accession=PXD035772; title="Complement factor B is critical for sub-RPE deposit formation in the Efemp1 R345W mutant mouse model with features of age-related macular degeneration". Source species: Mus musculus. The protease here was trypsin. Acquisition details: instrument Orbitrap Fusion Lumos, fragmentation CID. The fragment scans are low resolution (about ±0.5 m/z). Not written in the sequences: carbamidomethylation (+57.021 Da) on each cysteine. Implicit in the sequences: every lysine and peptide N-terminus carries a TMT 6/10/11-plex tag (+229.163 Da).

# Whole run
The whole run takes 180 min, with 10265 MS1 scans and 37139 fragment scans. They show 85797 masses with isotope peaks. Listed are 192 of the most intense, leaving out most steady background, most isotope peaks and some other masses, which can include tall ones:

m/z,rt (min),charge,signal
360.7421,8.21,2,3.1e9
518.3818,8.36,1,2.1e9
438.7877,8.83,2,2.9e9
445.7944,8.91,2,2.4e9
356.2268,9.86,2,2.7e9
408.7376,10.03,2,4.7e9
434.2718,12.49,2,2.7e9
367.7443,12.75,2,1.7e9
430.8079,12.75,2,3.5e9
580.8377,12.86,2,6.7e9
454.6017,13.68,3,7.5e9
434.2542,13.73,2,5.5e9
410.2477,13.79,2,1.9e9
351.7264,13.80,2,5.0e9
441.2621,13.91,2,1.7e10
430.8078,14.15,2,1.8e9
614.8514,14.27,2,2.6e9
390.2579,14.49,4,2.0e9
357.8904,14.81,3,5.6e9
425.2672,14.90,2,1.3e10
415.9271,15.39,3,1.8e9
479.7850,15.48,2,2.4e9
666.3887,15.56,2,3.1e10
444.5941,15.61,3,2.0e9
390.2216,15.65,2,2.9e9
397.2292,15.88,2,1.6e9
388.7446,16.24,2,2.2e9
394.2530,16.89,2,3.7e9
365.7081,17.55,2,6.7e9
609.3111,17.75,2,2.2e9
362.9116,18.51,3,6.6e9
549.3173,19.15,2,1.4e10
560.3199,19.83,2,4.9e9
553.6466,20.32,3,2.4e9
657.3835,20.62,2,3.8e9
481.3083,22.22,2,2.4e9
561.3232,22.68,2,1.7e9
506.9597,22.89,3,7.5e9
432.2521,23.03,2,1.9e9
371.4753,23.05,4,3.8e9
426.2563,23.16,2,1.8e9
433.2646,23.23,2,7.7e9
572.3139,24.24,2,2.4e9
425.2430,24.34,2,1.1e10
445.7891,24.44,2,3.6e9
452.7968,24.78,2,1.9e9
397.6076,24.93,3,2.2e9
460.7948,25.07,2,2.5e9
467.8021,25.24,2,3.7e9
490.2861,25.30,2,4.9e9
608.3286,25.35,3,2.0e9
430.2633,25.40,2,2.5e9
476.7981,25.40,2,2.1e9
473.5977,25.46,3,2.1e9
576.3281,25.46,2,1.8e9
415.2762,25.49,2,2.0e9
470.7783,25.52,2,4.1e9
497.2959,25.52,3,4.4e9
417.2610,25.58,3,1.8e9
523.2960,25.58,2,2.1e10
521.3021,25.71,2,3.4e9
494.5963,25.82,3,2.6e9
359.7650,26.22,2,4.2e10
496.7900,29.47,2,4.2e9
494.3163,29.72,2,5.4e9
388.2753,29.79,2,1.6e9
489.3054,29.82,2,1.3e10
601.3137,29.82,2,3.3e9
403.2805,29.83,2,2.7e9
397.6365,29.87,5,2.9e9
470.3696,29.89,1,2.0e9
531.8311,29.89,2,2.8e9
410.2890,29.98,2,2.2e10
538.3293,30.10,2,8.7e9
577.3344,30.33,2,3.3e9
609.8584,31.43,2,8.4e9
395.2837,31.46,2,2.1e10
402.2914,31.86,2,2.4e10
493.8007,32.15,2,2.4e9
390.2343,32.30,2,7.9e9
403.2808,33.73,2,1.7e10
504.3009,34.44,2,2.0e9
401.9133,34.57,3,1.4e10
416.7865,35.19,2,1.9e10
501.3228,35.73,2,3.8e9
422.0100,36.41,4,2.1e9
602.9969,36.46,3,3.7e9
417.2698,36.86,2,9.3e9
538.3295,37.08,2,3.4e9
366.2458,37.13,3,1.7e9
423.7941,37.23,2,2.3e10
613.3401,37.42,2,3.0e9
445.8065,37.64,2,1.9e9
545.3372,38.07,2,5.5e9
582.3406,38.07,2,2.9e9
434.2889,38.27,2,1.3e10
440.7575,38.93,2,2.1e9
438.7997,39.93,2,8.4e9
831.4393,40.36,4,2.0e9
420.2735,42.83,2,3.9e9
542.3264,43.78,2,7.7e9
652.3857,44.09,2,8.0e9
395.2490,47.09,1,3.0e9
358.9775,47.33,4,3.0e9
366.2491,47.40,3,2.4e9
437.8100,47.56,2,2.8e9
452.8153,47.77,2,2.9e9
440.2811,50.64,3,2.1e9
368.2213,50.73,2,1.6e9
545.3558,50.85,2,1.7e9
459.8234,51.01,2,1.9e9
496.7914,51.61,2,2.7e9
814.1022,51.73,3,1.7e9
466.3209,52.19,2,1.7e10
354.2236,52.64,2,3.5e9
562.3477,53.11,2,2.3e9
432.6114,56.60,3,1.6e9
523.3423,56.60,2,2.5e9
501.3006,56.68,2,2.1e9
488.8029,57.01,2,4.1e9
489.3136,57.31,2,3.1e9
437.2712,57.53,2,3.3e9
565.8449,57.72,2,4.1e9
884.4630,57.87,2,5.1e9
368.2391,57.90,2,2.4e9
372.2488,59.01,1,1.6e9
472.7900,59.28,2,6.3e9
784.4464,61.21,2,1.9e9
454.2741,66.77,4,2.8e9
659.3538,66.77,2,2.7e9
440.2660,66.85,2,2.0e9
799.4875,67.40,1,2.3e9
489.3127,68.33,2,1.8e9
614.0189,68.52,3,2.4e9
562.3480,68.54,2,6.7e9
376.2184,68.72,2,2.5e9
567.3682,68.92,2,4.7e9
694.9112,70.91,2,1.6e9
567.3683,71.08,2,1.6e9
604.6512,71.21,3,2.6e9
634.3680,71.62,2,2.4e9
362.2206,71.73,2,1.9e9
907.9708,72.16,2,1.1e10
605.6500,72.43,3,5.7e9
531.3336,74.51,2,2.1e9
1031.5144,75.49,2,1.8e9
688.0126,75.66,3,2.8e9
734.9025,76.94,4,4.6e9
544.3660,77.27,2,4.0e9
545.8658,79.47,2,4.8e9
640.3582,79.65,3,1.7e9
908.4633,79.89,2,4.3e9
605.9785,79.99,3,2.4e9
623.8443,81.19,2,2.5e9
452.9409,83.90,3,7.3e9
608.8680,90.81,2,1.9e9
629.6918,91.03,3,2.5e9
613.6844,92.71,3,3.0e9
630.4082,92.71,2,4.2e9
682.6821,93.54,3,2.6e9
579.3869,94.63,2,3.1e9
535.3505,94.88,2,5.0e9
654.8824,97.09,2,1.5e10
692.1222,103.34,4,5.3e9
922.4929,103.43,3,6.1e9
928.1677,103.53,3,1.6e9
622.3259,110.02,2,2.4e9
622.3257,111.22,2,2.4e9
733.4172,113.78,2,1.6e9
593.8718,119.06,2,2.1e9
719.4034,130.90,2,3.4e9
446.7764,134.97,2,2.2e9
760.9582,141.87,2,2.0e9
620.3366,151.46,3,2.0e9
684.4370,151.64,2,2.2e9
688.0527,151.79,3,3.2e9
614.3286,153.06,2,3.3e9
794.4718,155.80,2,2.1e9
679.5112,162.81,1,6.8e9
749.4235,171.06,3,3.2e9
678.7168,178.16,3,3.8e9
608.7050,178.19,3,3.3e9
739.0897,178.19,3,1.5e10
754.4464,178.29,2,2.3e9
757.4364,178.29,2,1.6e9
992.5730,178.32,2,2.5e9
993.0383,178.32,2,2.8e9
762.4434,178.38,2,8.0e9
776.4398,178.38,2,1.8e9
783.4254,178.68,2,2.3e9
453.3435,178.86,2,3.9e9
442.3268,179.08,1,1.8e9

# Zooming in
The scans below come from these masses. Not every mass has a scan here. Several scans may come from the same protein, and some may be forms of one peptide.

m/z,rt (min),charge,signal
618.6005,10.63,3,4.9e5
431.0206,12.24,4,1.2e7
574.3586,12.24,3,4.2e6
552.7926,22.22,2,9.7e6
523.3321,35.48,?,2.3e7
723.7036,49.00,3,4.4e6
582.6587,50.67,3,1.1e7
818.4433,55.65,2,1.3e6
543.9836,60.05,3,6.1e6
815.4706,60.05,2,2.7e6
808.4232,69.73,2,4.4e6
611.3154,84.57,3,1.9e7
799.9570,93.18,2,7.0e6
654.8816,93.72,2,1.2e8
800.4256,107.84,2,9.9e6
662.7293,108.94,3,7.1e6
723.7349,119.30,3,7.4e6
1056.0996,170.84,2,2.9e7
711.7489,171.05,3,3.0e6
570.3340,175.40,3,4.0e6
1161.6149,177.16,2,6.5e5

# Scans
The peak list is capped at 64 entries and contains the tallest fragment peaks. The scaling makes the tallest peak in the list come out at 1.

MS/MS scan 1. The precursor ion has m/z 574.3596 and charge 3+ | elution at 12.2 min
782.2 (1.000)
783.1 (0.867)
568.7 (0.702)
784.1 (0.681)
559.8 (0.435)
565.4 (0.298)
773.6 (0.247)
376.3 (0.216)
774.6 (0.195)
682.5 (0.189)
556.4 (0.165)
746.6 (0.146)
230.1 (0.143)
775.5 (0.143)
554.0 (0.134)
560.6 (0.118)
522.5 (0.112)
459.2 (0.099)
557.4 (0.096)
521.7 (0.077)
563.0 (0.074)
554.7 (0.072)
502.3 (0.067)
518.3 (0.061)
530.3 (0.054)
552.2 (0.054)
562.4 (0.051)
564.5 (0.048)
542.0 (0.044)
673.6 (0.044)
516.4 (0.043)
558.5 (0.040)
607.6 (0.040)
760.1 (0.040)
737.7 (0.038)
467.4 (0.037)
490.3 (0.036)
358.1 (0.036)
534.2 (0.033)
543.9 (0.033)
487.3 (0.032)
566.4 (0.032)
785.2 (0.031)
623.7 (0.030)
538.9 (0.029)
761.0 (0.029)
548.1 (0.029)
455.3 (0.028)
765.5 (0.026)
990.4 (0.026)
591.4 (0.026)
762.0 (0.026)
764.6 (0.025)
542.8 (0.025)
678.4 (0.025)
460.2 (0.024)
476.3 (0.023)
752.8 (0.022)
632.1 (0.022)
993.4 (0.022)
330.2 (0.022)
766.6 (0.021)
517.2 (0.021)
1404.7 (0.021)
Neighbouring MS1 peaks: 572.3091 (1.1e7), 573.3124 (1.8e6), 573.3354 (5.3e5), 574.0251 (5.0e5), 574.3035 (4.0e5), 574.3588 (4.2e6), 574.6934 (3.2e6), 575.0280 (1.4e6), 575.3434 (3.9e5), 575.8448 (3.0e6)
Rank 1: QTARKSTGGK, probability 0.99
Peak assignments:
ion	m/z
b2++	230.1
a1	330.2
b1	358.1
y1	376.3
b2	459.2
b2 isotope	460.2
y3	490.3
a3	502.3
y6++	518.3
b5++	522.5
b3	530.3
parent-H2O+++	568.7
y4	591.4
y8++	632.1
y5	678.4
y9++	682.5

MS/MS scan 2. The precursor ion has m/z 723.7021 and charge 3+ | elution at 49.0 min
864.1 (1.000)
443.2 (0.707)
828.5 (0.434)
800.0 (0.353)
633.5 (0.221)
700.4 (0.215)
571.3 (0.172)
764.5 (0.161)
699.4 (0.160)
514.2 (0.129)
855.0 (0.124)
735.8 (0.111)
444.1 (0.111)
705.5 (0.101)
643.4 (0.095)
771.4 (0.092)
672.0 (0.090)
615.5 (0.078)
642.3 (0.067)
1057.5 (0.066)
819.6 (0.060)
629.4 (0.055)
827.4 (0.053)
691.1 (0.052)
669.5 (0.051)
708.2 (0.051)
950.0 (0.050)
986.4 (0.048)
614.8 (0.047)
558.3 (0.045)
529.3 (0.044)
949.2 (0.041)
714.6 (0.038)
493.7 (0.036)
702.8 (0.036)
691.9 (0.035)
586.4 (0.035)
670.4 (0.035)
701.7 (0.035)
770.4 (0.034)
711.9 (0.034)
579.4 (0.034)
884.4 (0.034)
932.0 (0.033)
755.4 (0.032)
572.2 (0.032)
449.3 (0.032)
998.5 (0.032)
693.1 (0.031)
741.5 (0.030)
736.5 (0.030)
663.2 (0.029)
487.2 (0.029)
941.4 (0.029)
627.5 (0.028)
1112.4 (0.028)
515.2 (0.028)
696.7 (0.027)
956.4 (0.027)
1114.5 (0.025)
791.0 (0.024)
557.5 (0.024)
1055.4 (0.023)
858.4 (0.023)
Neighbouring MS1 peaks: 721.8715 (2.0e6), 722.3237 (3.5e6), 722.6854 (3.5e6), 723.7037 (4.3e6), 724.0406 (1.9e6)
Rank 1: GTVAAAASGAAGGGGGGAGAGAPGGGR, probability 0.99
Peak assignments:
ion	m/z
y5	443.2
y5 isotope	444.1
b3	487.2
y6	514.2
y6 isotope	515.2
b4	558.3
y7	571.3
y7 isotope	572.2
b14++	614.8
b5	629.4
y8	642.3
b15++	643.4
b16++	672.0
y9	699.4
b6 or b17++	700.4
b18++ or y21++	735.8
b19++	764.5
y10	770.4
b7	771.4
b20++	800.0
y11	827.4
b21++	828.5
b22-H2O++	855.0
b8	858.4
b22++	864.1
y12	884.4
y14	998.5
y15	1055.4
b11	1057.5
y16	1112.4
b12	1114.5

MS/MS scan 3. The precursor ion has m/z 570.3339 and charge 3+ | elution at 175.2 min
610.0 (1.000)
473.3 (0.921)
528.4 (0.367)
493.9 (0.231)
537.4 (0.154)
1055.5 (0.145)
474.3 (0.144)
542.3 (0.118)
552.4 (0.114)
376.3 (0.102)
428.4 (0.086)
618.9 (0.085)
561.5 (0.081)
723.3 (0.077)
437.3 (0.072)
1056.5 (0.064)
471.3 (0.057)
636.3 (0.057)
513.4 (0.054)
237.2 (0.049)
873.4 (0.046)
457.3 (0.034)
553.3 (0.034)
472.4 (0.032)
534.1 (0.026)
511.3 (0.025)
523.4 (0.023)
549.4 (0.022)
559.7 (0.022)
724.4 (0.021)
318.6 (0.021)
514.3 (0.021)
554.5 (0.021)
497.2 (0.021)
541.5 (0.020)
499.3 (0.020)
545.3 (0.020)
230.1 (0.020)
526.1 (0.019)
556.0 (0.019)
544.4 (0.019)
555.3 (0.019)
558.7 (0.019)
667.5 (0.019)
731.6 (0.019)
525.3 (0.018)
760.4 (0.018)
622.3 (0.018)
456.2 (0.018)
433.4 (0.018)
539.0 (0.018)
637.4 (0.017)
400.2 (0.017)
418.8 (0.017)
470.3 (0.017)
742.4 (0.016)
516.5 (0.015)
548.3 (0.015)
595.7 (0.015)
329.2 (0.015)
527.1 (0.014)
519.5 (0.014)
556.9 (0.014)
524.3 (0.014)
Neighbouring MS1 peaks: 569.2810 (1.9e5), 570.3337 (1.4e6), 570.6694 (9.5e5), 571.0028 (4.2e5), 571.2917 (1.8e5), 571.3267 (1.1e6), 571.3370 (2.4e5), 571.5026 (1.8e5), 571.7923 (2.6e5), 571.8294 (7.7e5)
Rank 1: SNLESILSYPK, probability 0.99
Peak assignments:
ion	m/z
y2++	237.2
y3++	318.6
y1	376.3
b6-H2O++	428.4
b6++	437.3
y2	473.3
y2 isotope	474.3
b7++	493.9
b8-H2O++	528.4
b8++	537.4
b9-H2O++	610.0
b9++	618.9
y3	636.3
y3 isotope	637.4
y4	723.3
y4 isotope	724.4
b6	873.4
b8-H2O	1055.5

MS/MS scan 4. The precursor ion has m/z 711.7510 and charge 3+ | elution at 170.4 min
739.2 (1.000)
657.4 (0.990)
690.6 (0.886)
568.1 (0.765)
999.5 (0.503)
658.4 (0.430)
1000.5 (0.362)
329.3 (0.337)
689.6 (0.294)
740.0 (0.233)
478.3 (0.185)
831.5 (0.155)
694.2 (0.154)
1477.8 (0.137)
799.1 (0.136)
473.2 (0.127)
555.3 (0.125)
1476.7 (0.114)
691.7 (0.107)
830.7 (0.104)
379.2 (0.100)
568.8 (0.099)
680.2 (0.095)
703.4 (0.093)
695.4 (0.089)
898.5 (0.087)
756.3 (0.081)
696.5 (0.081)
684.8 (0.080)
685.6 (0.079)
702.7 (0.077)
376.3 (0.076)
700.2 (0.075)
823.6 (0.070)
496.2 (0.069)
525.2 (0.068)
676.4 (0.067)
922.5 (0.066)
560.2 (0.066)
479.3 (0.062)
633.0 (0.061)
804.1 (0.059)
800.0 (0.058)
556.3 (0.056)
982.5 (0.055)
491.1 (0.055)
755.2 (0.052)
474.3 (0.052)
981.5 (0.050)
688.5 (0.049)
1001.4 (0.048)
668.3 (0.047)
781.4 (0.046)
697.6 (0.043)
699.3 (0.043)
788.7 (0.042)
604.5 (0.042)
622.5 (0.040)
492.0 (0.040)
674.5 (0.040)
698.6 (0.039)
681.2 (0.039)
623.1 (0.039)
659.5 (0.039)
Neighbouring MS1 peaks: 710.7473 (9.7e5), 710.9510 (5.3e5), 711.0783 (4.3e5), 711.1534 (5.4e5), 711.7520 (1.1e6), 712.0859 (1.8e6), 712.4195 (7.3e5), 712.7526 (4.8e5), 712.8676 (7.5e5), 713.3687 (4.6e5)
Rank 1: EPVPM[+15.9949]SLPPALVPPSK, probability 0.90
Peak assignments:
ion	m/z
y4++	329.3
y1	376.3
y5++	379.2
b3	555.3
b3 isotope	556.3
y3	560.2
y9++	568.1
b10++	633.0
y4	657.4
y4 isotope	658.4
b11++	689.6
b12++	739.2
y5	756.3
y7-H2O	922.5
b7-H2O	981.5
b7	999.5
b7 isotope	1000.5
b12	1476.7

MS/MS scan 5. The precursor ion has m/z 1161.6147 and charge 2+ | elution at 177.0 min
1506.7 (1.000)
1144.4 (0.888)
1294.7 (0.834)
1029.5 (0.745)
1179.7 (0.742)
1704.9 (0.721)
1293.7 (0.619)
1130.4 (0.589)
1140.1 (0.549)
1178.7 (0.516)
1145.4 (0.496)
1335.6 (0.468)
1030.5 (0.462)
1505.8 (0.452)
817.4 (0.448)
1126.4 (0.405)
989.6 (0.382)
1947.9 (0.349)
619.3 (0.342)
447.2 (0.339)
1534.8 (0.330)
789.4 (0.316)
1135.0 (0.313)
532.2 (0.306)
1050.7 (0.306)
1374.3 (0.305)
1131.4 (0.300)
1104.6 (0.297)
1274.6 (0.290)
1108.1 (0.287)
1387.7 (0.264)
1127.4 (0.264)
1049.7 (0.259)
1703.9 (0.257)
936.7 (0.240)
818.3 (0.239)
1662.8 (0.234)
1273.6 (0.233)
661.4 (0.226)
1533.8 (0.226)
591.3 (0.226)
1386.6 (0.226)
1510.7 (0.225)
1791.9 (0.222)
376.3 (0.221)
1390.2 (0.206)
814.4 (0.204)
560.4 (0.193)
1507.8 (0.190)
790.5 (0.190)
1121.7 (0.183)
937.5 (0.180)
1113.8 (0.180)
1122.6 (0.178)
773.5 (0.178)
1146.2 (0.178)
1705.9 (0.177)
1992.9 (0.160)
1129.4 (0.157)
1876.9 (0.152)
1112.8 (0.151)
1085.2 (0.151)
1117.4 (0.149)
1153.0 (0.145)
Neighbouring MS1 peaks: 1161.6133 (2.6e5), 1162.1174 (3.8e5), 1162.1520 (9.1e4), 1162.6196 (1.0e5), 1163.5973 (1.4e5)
Rank 1: TSNSPTPDDELFQTLAK, probability 0.99
Peak assignments:
ion	m/z
y1	376.3
y2	447.2
b3	532.2
y3	560.4
a4	591.3
b4	619.3
y4	661.4
y5	789.4
y5 isotope	790.5
b6	817.4
b6 isotope	818.3
y6	936.7
y6 isotope	937.5
b8	1029.5
b8 isotope	1030.5
y7	1049.7
b9	1144.4
b9 isotope	1145.4
y8	1178.7
b10	1273.6
y9	1293.7
b11	1386.6
y11	1505.8
b12	1533.8
y13	1703.9

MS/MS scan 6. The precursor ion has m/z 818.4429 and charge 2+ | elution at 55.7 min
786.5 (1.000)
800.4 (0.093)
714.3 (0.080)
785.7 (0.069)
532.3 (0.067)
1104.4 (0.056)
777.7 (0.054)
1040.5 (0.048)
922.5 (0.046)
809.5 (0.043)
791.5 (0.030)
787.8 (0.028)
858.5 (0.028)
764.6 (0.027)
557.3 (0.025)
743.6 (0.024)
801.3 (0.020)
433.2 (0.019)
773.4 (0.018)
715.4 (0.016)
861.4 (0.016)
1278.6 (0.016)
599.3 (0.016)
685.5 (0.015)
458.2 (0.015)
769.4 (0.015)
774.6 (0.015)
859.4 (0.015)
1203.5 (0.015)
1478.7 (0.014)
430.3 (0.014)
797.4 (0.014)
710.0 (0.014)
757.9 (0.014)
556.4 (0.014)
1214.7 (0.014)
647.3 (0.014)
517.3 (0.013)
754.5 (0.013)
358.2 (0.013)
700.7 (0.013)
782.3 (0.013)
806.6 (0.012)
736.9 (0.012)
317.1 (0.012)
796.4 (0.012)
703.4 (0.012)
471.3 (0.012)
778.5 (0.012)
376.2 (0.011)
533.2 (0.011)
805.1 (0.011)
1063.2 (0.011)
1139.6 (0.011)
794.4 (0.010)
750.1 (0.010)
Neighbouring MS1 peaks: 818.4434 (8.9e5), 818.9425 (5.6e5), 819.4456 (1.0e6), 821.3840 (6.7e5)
Rank 1: QLQDM[+15.9949]QDVGK, probability 0.90
Peak assignments:
ion	m/z
y3	532.3
y3 isotope	533.2
b4	714.3
b4 isotope	715.4
parent-H2O++	809.5
y6	922.5
b7	1104.4

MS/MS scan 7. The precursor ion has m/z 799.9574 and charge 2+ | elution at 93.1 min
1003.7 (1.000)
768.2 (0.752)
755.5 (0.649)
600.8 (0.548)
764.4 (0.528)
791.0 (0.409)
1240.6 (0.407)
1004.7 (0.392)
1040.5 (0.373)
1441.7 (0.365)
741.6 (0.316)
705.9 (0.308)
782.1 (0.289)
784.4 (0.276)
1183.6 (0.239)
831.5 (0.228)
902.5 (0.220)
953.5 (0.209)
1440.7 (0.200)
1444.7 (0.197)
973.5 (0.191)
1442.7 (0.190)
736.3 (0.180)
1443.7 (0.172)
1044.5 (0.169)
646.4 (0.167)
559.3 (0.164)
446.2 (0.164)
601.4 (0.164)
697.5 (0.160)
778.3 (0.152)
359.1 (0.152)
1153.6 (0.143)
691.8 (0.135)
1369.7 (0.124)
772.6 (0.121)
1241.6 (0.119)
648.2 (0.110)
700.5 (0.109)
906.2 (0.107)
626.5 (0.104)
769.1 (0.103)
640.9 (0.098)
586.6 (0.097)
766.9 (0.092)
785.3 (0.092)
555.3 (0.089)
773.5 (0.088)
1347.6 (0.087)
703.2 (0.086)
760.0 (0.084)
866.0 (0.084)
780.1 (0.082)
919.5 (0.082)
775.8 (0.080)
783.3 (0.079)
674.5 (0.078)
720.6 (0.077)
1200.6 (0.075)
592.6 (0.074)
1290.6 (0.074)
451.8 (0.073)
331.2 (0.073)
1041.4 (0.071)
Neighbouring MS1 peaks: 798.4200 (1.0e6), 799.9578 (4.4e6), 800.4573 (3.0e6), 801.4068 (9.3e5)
Rank 1: ESLSGQAAARPLVA, probability 0.99
Peak assignments:
ion	m/z
a1	331.2
b1	359.1
b2	446.2
y5	555.3
b3	559.3
b10++	600.8
y6	626.5
b4	646.4
y7	697.5
b5	703.2
b12++	705.9
b13++	755.5
parent-H2O++	791.0
b6	831.5
b7	902.5
y10	953.5
b8	973.5
y11	1040.5
y11 isotope	1041.4
b9	1044.5
y12	1153.6
b10-NH3	1183.6
b10	1200.6
y13	1240.6
y13 isotope	1241.6

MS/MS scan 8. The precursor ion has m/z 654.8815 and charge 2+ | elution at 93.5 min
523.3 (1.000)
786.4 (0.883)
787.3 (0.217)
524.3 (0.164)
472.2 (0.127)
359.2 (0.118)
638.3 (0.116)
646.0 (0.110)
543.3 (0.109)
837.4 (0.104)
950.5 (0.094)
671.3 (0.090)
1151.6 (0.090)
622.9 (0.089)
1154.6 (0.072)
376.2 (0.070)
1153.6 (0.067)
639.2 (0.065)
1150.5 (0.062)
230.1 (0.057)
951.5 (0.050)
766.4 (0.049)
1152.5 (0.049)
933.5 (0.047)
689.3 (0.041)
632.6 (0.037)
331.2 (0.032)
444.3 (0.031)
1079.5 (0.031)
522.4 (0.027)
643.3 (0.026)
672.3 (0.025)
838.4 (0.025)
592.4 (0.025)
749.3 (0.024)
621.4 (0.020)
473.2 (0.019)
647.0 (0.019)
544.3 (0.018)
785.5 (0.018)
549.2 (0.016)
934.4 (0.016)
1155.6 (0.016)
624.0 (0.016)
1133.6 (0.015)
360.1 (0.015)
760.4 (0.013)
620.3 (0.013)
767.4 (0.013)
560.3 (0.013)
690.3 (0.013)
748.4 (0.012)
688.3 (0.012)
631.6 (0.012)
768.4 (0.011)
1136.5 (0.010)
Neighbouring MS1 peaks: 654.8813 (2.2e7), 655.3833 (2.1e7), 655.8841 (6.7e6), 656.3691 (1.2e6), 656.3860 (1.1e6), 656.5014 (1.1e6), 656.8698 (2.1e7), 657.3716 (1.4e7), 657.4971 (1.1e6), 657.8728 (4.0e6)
Rank 1: EIAQDFK, probability 0.99
Peak assignments:
ion	m/z
a1	331.2
b1	359.2
b1 isotope	360.1
y1	376.2
a2	444.3
b2	472.2
b2 isotope	473.2
y2	523.3
y2 isotope	524.3
b3	543.3
b3 isotope	544.3
y3-NH3	621.4
y3	638.3
a4	643.3
parent-H2O++	646.0
b4	671.3
b4 isotope	672.3
y4-NH3	749.3
y4	766.4
y4 isotope	767.4
b5	786.4
b5 isotope	787.3
y5	837.4
y5 isotope	838.4
y6	950.5
y6 isotope	951.5

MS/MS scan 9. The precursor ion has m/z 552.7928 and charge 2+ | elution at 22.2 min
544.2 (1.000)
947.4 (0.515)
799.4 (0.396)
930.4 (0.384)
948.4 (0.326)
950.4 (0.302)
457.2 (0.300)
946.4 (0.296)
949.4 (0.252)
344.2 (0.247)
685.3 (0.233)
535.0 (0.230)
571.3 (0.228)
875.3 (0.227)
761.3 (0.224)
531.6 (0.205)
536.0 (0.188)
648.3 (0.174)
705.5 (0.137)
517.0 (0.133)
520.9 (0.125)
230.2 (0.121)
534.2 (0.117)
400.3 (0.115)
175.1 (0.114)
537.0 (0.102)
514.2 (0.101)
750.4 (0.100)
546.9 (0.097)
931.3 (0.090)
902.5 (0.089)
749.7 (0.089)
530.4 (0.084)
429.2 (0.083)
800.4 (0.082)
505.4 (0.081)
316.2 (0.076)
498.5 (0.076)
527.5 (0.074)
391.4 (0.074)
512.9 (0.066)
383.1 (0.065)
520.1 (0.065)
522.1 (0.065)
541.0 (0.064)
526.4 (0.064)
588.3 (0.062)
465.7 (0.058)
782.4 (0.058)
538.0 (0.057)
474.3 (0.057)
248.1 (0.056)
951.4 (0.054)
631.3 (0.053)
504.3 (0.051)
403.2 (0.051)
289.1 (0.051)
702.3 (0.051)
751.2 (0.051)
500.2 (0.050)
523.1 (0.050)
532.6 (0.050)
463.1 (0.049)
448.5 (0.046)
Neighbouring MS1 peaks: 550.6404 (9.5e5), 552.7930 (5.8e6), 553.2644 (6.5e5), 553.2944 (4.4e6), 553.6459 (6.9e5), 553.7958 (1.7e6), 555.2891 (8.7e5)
Rank 1: NLNNNMR, probability 0.99
Peak assignments:
ion	m/z
y1	175.1
y2-NH3	289.1
a1	316.2
b1	344.2
y3-NH3	403.2
a2	429.2
b2	457.2
y4	534.2
parent-H2O++	544.2
b3	571.3
y5-NH3	631.3
y5	648.3
b4	685.3
y6	761.3
b5-NH3	782.4
b5	799.4
b5 isotope	800.4
a6	902.5
b6	930.4
b6 isotope	931.3

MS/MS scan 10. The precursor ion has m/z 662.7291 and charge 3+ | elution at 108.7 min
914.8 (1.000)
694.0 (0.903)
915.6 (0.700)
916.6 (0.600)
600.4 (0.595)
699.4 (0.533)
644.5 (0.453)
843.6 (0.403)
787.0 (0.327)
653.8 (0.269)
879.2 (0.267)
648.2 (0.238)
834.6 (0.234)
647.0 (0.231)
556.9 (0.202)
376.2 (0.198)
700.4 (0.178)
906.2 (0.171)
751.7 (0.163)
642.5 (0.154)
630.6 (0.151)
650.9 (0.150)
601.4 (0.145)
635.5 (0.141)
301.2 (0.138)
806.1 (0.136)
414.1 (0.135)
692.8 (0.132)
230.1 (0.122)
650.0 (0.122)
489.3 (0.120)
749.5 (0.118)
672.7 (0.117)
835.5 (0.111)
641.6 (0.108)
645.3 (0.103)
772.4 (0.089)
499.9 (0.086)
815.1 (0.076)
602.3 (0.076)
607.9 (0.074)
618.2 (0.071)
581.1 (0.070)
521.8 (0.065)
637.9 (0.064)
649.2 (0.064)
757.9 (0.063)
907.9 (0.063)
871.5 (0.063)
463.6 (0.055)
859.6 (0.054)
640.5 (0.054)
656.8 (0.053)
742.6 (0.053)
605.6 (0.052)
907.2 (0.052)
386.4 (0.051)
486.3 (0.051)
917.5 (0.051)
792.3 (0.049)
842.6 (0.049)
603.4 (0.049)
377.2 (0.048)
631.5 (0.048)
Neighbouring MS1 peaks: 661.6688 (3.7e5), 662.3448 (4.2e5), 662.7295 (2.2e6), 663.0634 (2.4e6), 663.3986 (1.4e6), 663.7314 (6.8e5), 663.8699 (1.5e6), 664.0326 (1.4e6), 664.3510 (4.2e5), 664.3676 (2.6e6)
Rank 1: ALADATSNSARPLLK, probability 0.99
Peak assignments:
ion	m/z
b1	301.2
y1	376.2
y1 isotope	377.2
a2	386.4
b2	414.1
y2	489.3
b9-H2O++	521.8
b4	600.4
b4 isotope	601.4
y9++	607.9
b11-H2O++	635.5
b11++	644.5
b12++	692.8
y11++	694.0
y4	699.4
y4 isotope	700.4
b13++	749.5
y12++	751.7
b6	772.4
y13++	787.0
b14++	806.1
y14-H2O++	834.6
y14++	843.6
b7	859.6

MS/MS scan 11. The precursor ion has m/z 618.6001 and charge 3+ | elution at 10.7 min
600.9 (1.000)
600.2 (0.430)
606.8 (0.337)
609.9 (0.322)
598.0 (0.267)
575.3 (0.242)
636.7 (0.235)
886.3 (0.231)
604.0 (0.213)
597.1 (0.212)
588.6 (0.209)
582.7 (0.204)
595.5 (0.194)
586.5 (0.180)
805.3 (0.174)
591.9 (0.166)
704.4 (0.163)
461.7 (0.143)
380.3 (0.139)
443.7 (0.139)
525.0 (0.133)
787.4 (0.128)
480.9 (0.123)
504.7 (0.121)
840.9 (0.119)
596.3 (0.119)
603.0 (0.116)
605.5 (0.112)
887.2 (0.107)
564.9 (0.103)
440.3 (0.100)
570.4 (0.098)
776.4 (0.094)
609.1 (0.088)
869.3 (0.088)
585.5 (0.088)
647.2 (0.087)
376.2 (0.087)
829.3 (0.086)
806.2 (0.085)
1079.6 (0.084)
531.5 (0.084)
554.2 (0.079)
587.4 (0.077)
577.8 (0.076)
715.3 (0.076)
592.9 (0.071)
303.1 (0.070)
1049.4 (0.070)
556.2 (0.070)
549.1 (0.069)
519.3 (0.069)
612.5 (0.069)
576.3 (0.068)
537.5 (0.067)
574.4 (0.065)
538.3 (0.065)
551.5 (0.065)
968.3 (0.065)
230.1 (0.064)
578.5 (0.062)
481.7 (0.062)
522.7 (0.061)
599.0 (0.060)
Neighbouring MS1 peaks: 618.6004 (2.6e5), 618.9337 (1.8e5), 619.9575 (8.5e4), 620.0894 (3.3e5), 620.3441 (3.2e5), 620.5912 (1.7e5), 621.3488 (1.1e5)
Rank 1: CEQGTYGNDCHQR, probability 0.99
Peak assignments:
ion	m/z
y2	303.1
y3	440.3
y7++	443.7
b2	519.3
y8++	525.0
b8++	570.4
y4	600.2
b3	647.2
b4	704.4
y5	715.3
b11++	776.4
b5-H2O	787.4
b5	805.3
b5 isotope	806.2
y6	829.3
y7	886.3
y7 isotope	887.2
b6	968.3
y8	1049.4

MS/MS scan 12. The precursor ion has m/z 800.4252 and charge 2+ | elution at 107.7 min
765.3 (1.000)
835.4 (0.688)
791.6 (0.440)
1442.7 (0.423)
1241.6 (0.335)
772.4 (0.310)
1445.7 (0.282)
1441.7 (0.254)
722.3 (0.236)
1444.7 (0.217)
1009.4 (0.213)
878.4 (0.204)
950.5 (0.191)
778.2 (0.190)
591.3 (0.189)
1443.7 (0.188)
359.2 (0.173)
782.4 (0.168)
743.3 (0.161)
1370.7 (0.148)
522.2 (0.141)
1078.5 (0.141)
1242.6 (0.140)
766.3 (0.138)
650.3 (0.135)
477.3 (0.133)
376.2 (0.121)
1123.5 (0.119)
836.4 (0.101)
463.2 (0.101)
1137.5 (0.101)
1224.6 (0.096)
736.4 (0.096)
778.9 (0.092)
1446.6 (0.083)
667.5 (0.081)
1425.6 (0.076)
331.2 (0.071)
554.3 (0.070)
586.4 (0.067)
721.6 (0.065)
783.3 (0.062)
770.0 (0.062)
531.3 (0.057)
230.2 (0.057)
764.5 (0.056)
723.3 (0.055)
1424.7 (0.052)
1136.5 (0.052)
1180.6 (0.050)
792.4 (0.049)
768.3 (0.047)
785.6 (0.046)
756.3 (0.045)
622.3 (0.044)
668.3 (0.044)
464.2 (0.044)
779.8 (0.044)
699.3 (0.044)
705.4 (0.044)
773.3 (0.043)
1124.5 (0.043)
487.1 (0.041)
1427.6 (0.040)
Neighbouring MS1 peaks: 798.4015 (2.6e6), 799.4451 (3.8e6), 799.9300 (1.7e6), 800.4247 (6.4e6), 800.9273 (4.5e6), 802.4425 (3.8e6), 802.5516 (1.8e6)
Rank 1: EYQDLMNTK, probability 0.99
Peak assignments:
ion	m/z
a1	331.2
b1	359.2
y1	376.2
y2	477.3
b2	522.2
y3	591.3
a3	622.3
b3	650.3
y4-NH3	705.4
y4	722.3
y4 isotope	723.3
b4	765.3
b4 isotope	766.3
parent-H2O++	791.6
y5	835.4
y5 isotope	836.4
b5	878.4
y6	950.5
b6	1009.4
y7	1078.5
b7	1123.5
b7 isotope	1124.5
b8	1224.6
y8	1241.6
y8 isotope	1242.6

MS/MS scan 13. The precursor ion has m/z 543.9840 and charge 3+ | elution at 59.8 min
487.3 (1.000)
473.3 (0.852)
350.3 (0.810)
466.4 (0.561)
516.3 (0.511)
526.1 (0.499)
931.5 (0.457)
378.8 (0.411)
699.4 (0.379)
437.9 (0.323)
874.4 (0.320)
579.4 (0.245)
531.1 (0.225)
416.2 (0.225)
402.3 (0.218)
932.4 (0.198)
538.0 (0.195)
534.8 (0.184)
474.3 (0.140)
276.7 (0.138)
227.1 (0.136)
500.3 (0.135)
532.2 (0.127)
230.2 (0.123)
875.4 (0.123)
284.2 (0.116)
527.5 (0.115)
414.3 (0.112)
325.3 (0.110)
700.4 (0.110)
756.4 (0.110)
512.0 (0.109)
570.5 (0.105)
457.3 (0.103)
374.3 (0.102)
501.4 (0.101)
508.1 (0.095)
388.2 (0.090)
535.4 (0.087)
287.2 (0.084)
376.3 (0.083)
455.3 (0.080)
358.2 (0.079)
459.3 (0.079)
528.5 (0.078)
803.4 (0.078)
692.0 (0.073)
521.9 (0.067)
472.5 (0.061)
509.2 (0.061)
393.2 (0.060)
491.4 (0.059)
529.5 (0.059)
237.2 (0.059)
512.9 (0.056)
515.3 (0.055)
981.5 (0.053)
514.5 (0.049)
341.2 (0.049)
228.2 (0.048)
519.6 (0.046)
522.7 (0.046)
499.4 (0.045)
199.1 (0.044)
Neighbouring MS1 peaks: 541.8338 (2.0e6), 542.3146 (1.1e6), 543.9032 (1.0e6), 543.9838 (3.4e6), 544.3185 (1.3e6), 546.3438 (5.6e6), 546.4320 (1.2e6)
Rank 1: AGPPPPGAGPEPK, probability 0.99
Peak assignments:
ion	m/z
y2++	237.2
y4++	350.3
y1	376.3
y5++	378.8
b7-H2O++	393.2
b7++	402.3
y6++	414.3
b8++	437.9
b3 or y2-H2O	455.3
b9-H2O++	457.3
b9++	466.4
y2	473.3
y2 isotope	474.3
y8++	491.4
parent-H2O+++	538.0
b11-H2O++	570.5
b11++ or y10-H2O++	579.4
y4	699.4
y4 isotope	700.4
y5	756.4
b7	803.4
b8	874.4
b8 isotope	875.4
b9	931.5
b9 isotope	932.4
y8	981.5

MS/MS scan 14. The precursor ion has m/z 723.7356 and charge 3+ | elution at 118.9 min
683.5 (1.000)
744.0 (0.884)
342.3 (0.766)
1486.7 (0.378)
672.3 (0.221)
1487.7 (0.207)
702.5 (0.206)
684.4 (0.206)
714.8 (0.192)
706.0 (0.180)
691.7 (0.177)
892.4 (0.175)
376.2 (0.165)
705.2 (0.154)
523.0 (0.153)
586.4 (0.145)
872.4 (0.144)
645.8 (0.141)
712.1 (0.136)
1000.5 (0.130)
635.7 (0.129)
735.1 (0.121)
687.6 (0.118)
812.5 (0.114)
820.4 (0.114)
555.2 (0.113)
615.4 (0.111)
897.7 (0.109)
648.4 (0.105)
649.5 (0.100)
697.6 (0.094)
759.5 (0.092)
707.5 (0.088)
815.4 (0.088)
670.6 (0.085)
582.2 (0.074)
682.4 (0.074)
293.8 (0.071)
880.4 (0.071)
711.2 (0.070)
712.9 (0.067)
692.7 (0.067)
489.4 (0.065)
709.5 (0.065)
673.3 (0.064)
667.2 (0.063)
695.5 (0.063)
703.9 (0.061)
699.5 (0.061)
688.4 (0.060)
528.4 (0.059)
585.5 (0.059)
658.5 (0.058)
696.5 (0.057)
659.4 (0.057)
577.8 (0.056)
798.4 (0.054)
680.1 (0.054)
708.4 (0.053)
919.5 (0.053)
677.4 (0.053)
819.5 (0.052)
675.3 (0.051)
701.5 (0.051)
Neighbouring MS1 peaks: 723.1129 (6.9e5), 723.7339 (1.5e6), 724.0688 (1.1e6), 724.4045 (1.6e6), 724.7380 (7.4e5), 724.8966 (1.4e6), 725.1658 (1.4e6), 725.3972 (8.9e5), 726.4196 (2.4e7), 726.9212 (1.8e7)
Rank 1: NQSLSLQNDQEPPLK, probability 0.99
Peak assignments:
ion	m/z
y3++	293.8
y4++	342.3
y1	376.2
y2	489.4
y7++	528.4
y8++	585.5
y3	586.4
b9++	615.4
b10-H2O++	670.6
b4	672.3
b4 isotope	673.3
y4	683.5
y4 isotope	684.4
y10++	706.0
b11-H2O++	735.1
b11++	744.0
b5	759.5
y5	812.5
b6	872.4
b14++	897.7
b7	1000.5
b11	1486.7
b11 isotope	1487.7

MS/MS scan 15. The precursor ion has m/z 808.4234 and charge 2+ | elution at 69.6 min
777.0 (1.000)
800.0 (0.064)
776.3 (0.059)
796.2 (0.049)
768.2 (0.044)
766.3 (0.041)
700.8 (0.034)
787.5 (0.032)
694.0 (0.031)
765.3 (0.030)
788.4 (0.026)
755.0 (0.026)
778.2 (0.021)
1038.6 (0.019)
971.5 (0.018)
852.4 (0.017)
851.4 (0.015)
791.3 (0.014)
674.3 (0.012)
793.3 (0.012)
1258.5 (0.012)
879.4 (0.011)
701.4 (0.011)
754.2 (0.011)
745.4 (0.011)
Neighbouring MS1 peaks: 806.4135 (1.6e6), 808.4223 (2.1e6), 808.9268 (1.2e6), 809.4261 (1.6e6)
Rank 1: EYQDLM[+15.9949]NTK, probability 0.60
Peak assignments:
ion	m/z
b4	765.3

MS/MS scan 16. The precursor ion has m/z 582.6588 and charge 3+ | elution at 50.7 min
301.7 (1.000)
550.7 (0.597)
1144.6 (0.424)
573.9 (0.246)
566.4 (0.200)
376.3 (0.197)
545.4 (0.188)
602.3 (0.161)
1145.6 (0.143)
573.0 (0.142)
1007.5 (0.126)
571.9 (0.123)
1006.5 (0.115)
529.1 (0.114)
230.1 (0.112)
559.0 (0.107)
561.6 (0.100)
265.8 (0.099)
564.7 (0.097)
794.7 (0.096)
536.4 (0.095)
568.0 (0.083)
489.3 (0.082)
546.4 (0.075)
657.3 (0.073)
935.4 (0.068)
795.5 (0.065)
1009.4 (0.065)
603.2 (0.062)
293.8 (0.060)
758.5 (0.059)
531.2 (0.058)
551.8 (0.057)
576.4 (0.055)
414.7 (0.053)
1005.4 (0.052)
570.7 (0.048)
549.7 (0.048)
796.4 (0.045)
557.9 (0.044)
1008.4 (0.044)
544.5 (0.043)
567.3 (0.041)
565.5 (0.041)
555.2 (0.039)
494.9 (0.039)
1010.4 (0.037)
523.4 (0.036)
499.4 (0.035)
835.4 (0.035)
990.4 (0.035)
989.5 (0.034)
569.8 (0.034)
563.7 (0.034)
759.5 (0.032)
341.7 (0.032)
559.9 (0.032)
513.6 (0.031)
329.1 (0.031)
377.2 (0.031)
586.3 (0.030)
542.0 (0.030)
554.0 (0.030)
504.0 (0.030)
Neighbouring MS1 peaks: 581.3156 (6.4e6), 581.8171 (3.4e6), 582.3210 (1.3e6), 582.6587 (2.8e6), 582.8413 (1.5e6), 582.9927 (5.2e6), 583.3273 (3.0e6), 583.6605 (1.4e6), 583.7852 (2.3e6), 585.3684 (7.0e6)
Rank 1: RTDPECTAPLK, probability 0.99
Peak assignments:
ion	m/z
y3++	293.8
b3++	301.7
y1	376.3
y1 isotope	377.2
b5++	414.7
y2	489.3
b6++	494.9
b7-H2O++	536.4
b7++	545.4
b8-H2O++	571.9
y8++	573.0
y3	586.3
b3	602.3
b3 isotope	603.2
y4	657.3
y5	758.5
y5 isotope	759.5
y8	1144.6
y8 isotope	1145.6

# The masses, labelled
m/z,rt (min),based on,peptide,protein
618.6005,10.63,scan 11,CEQGTYGNDCHQR,Megf10
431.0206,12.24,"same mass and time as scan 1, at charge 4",QTARKSTGGK,H3-3a (or a close relative)
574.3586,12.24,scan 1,QTARKSTGGK,H3-3a (or a close relative)
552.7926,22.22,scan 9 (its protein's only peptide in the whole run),NLNNNMR,Antxr1 (rests on one peptide)
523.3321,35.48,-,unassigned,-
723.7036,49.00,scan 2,GTVAAAASGAAGGGGGGAGAGAPGGGR,Ints3
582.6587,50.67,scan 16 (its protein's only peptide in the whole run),RTDPECTAPLK,Cmtr1 (rests on one peptide)
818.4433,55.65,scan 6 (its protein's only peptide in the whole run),QLQDM[+15.9949]QDVGK,Mib1 (rests on one peptide)
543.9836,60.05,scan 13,AGPPPPGAGPEPK,Sco1
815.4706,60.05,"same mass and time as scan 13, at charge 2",AGPPPPGAGPEPK,Sco1
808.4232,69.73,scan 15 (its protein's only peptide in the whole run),EYQDLM[+15.9949]NTK (uncertain),"Krt80 (or a close relative), if the peptide is right (rests on one peptide)"
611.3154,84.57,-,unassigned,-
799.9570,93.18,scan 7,ESLSGQAAARPLVA,Uqcrfs1
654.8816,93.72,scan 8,EIAQDFK,H3-3a (or a close relative)
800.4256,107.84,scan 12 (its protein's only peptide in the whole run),EYQDLMNTK,Krt80 (or a close relative) (rests on one peptide)
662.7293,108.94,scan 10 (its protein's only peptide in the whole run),ALADATSNSARPLLK,Atp11a (rests on one peptide)
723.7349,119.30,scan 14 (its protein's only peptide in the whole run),NQSLSLQNDQEPPLK,Trmt5 (rests on one peptide)
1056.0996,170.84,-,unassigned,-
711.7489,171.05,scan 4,EPVPM[+15.9949]SLPPALVPPSK,Eps15
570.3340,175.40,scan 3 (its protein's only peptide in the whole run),SNLESILSYPK,Serping1 (rests on one peptide)
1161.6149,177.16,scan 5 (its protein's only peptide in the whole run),TSNSPTPDDELFQTLAK,Cpn1 (rests on one peptide)

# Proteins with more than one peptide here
- Scans 1 and 8: 2 peptides of Histone H3.3 (H3-3a, P84244). These scans cover residues 6-15 and 74-80 of its 136 residues. Each could also come from a close relative.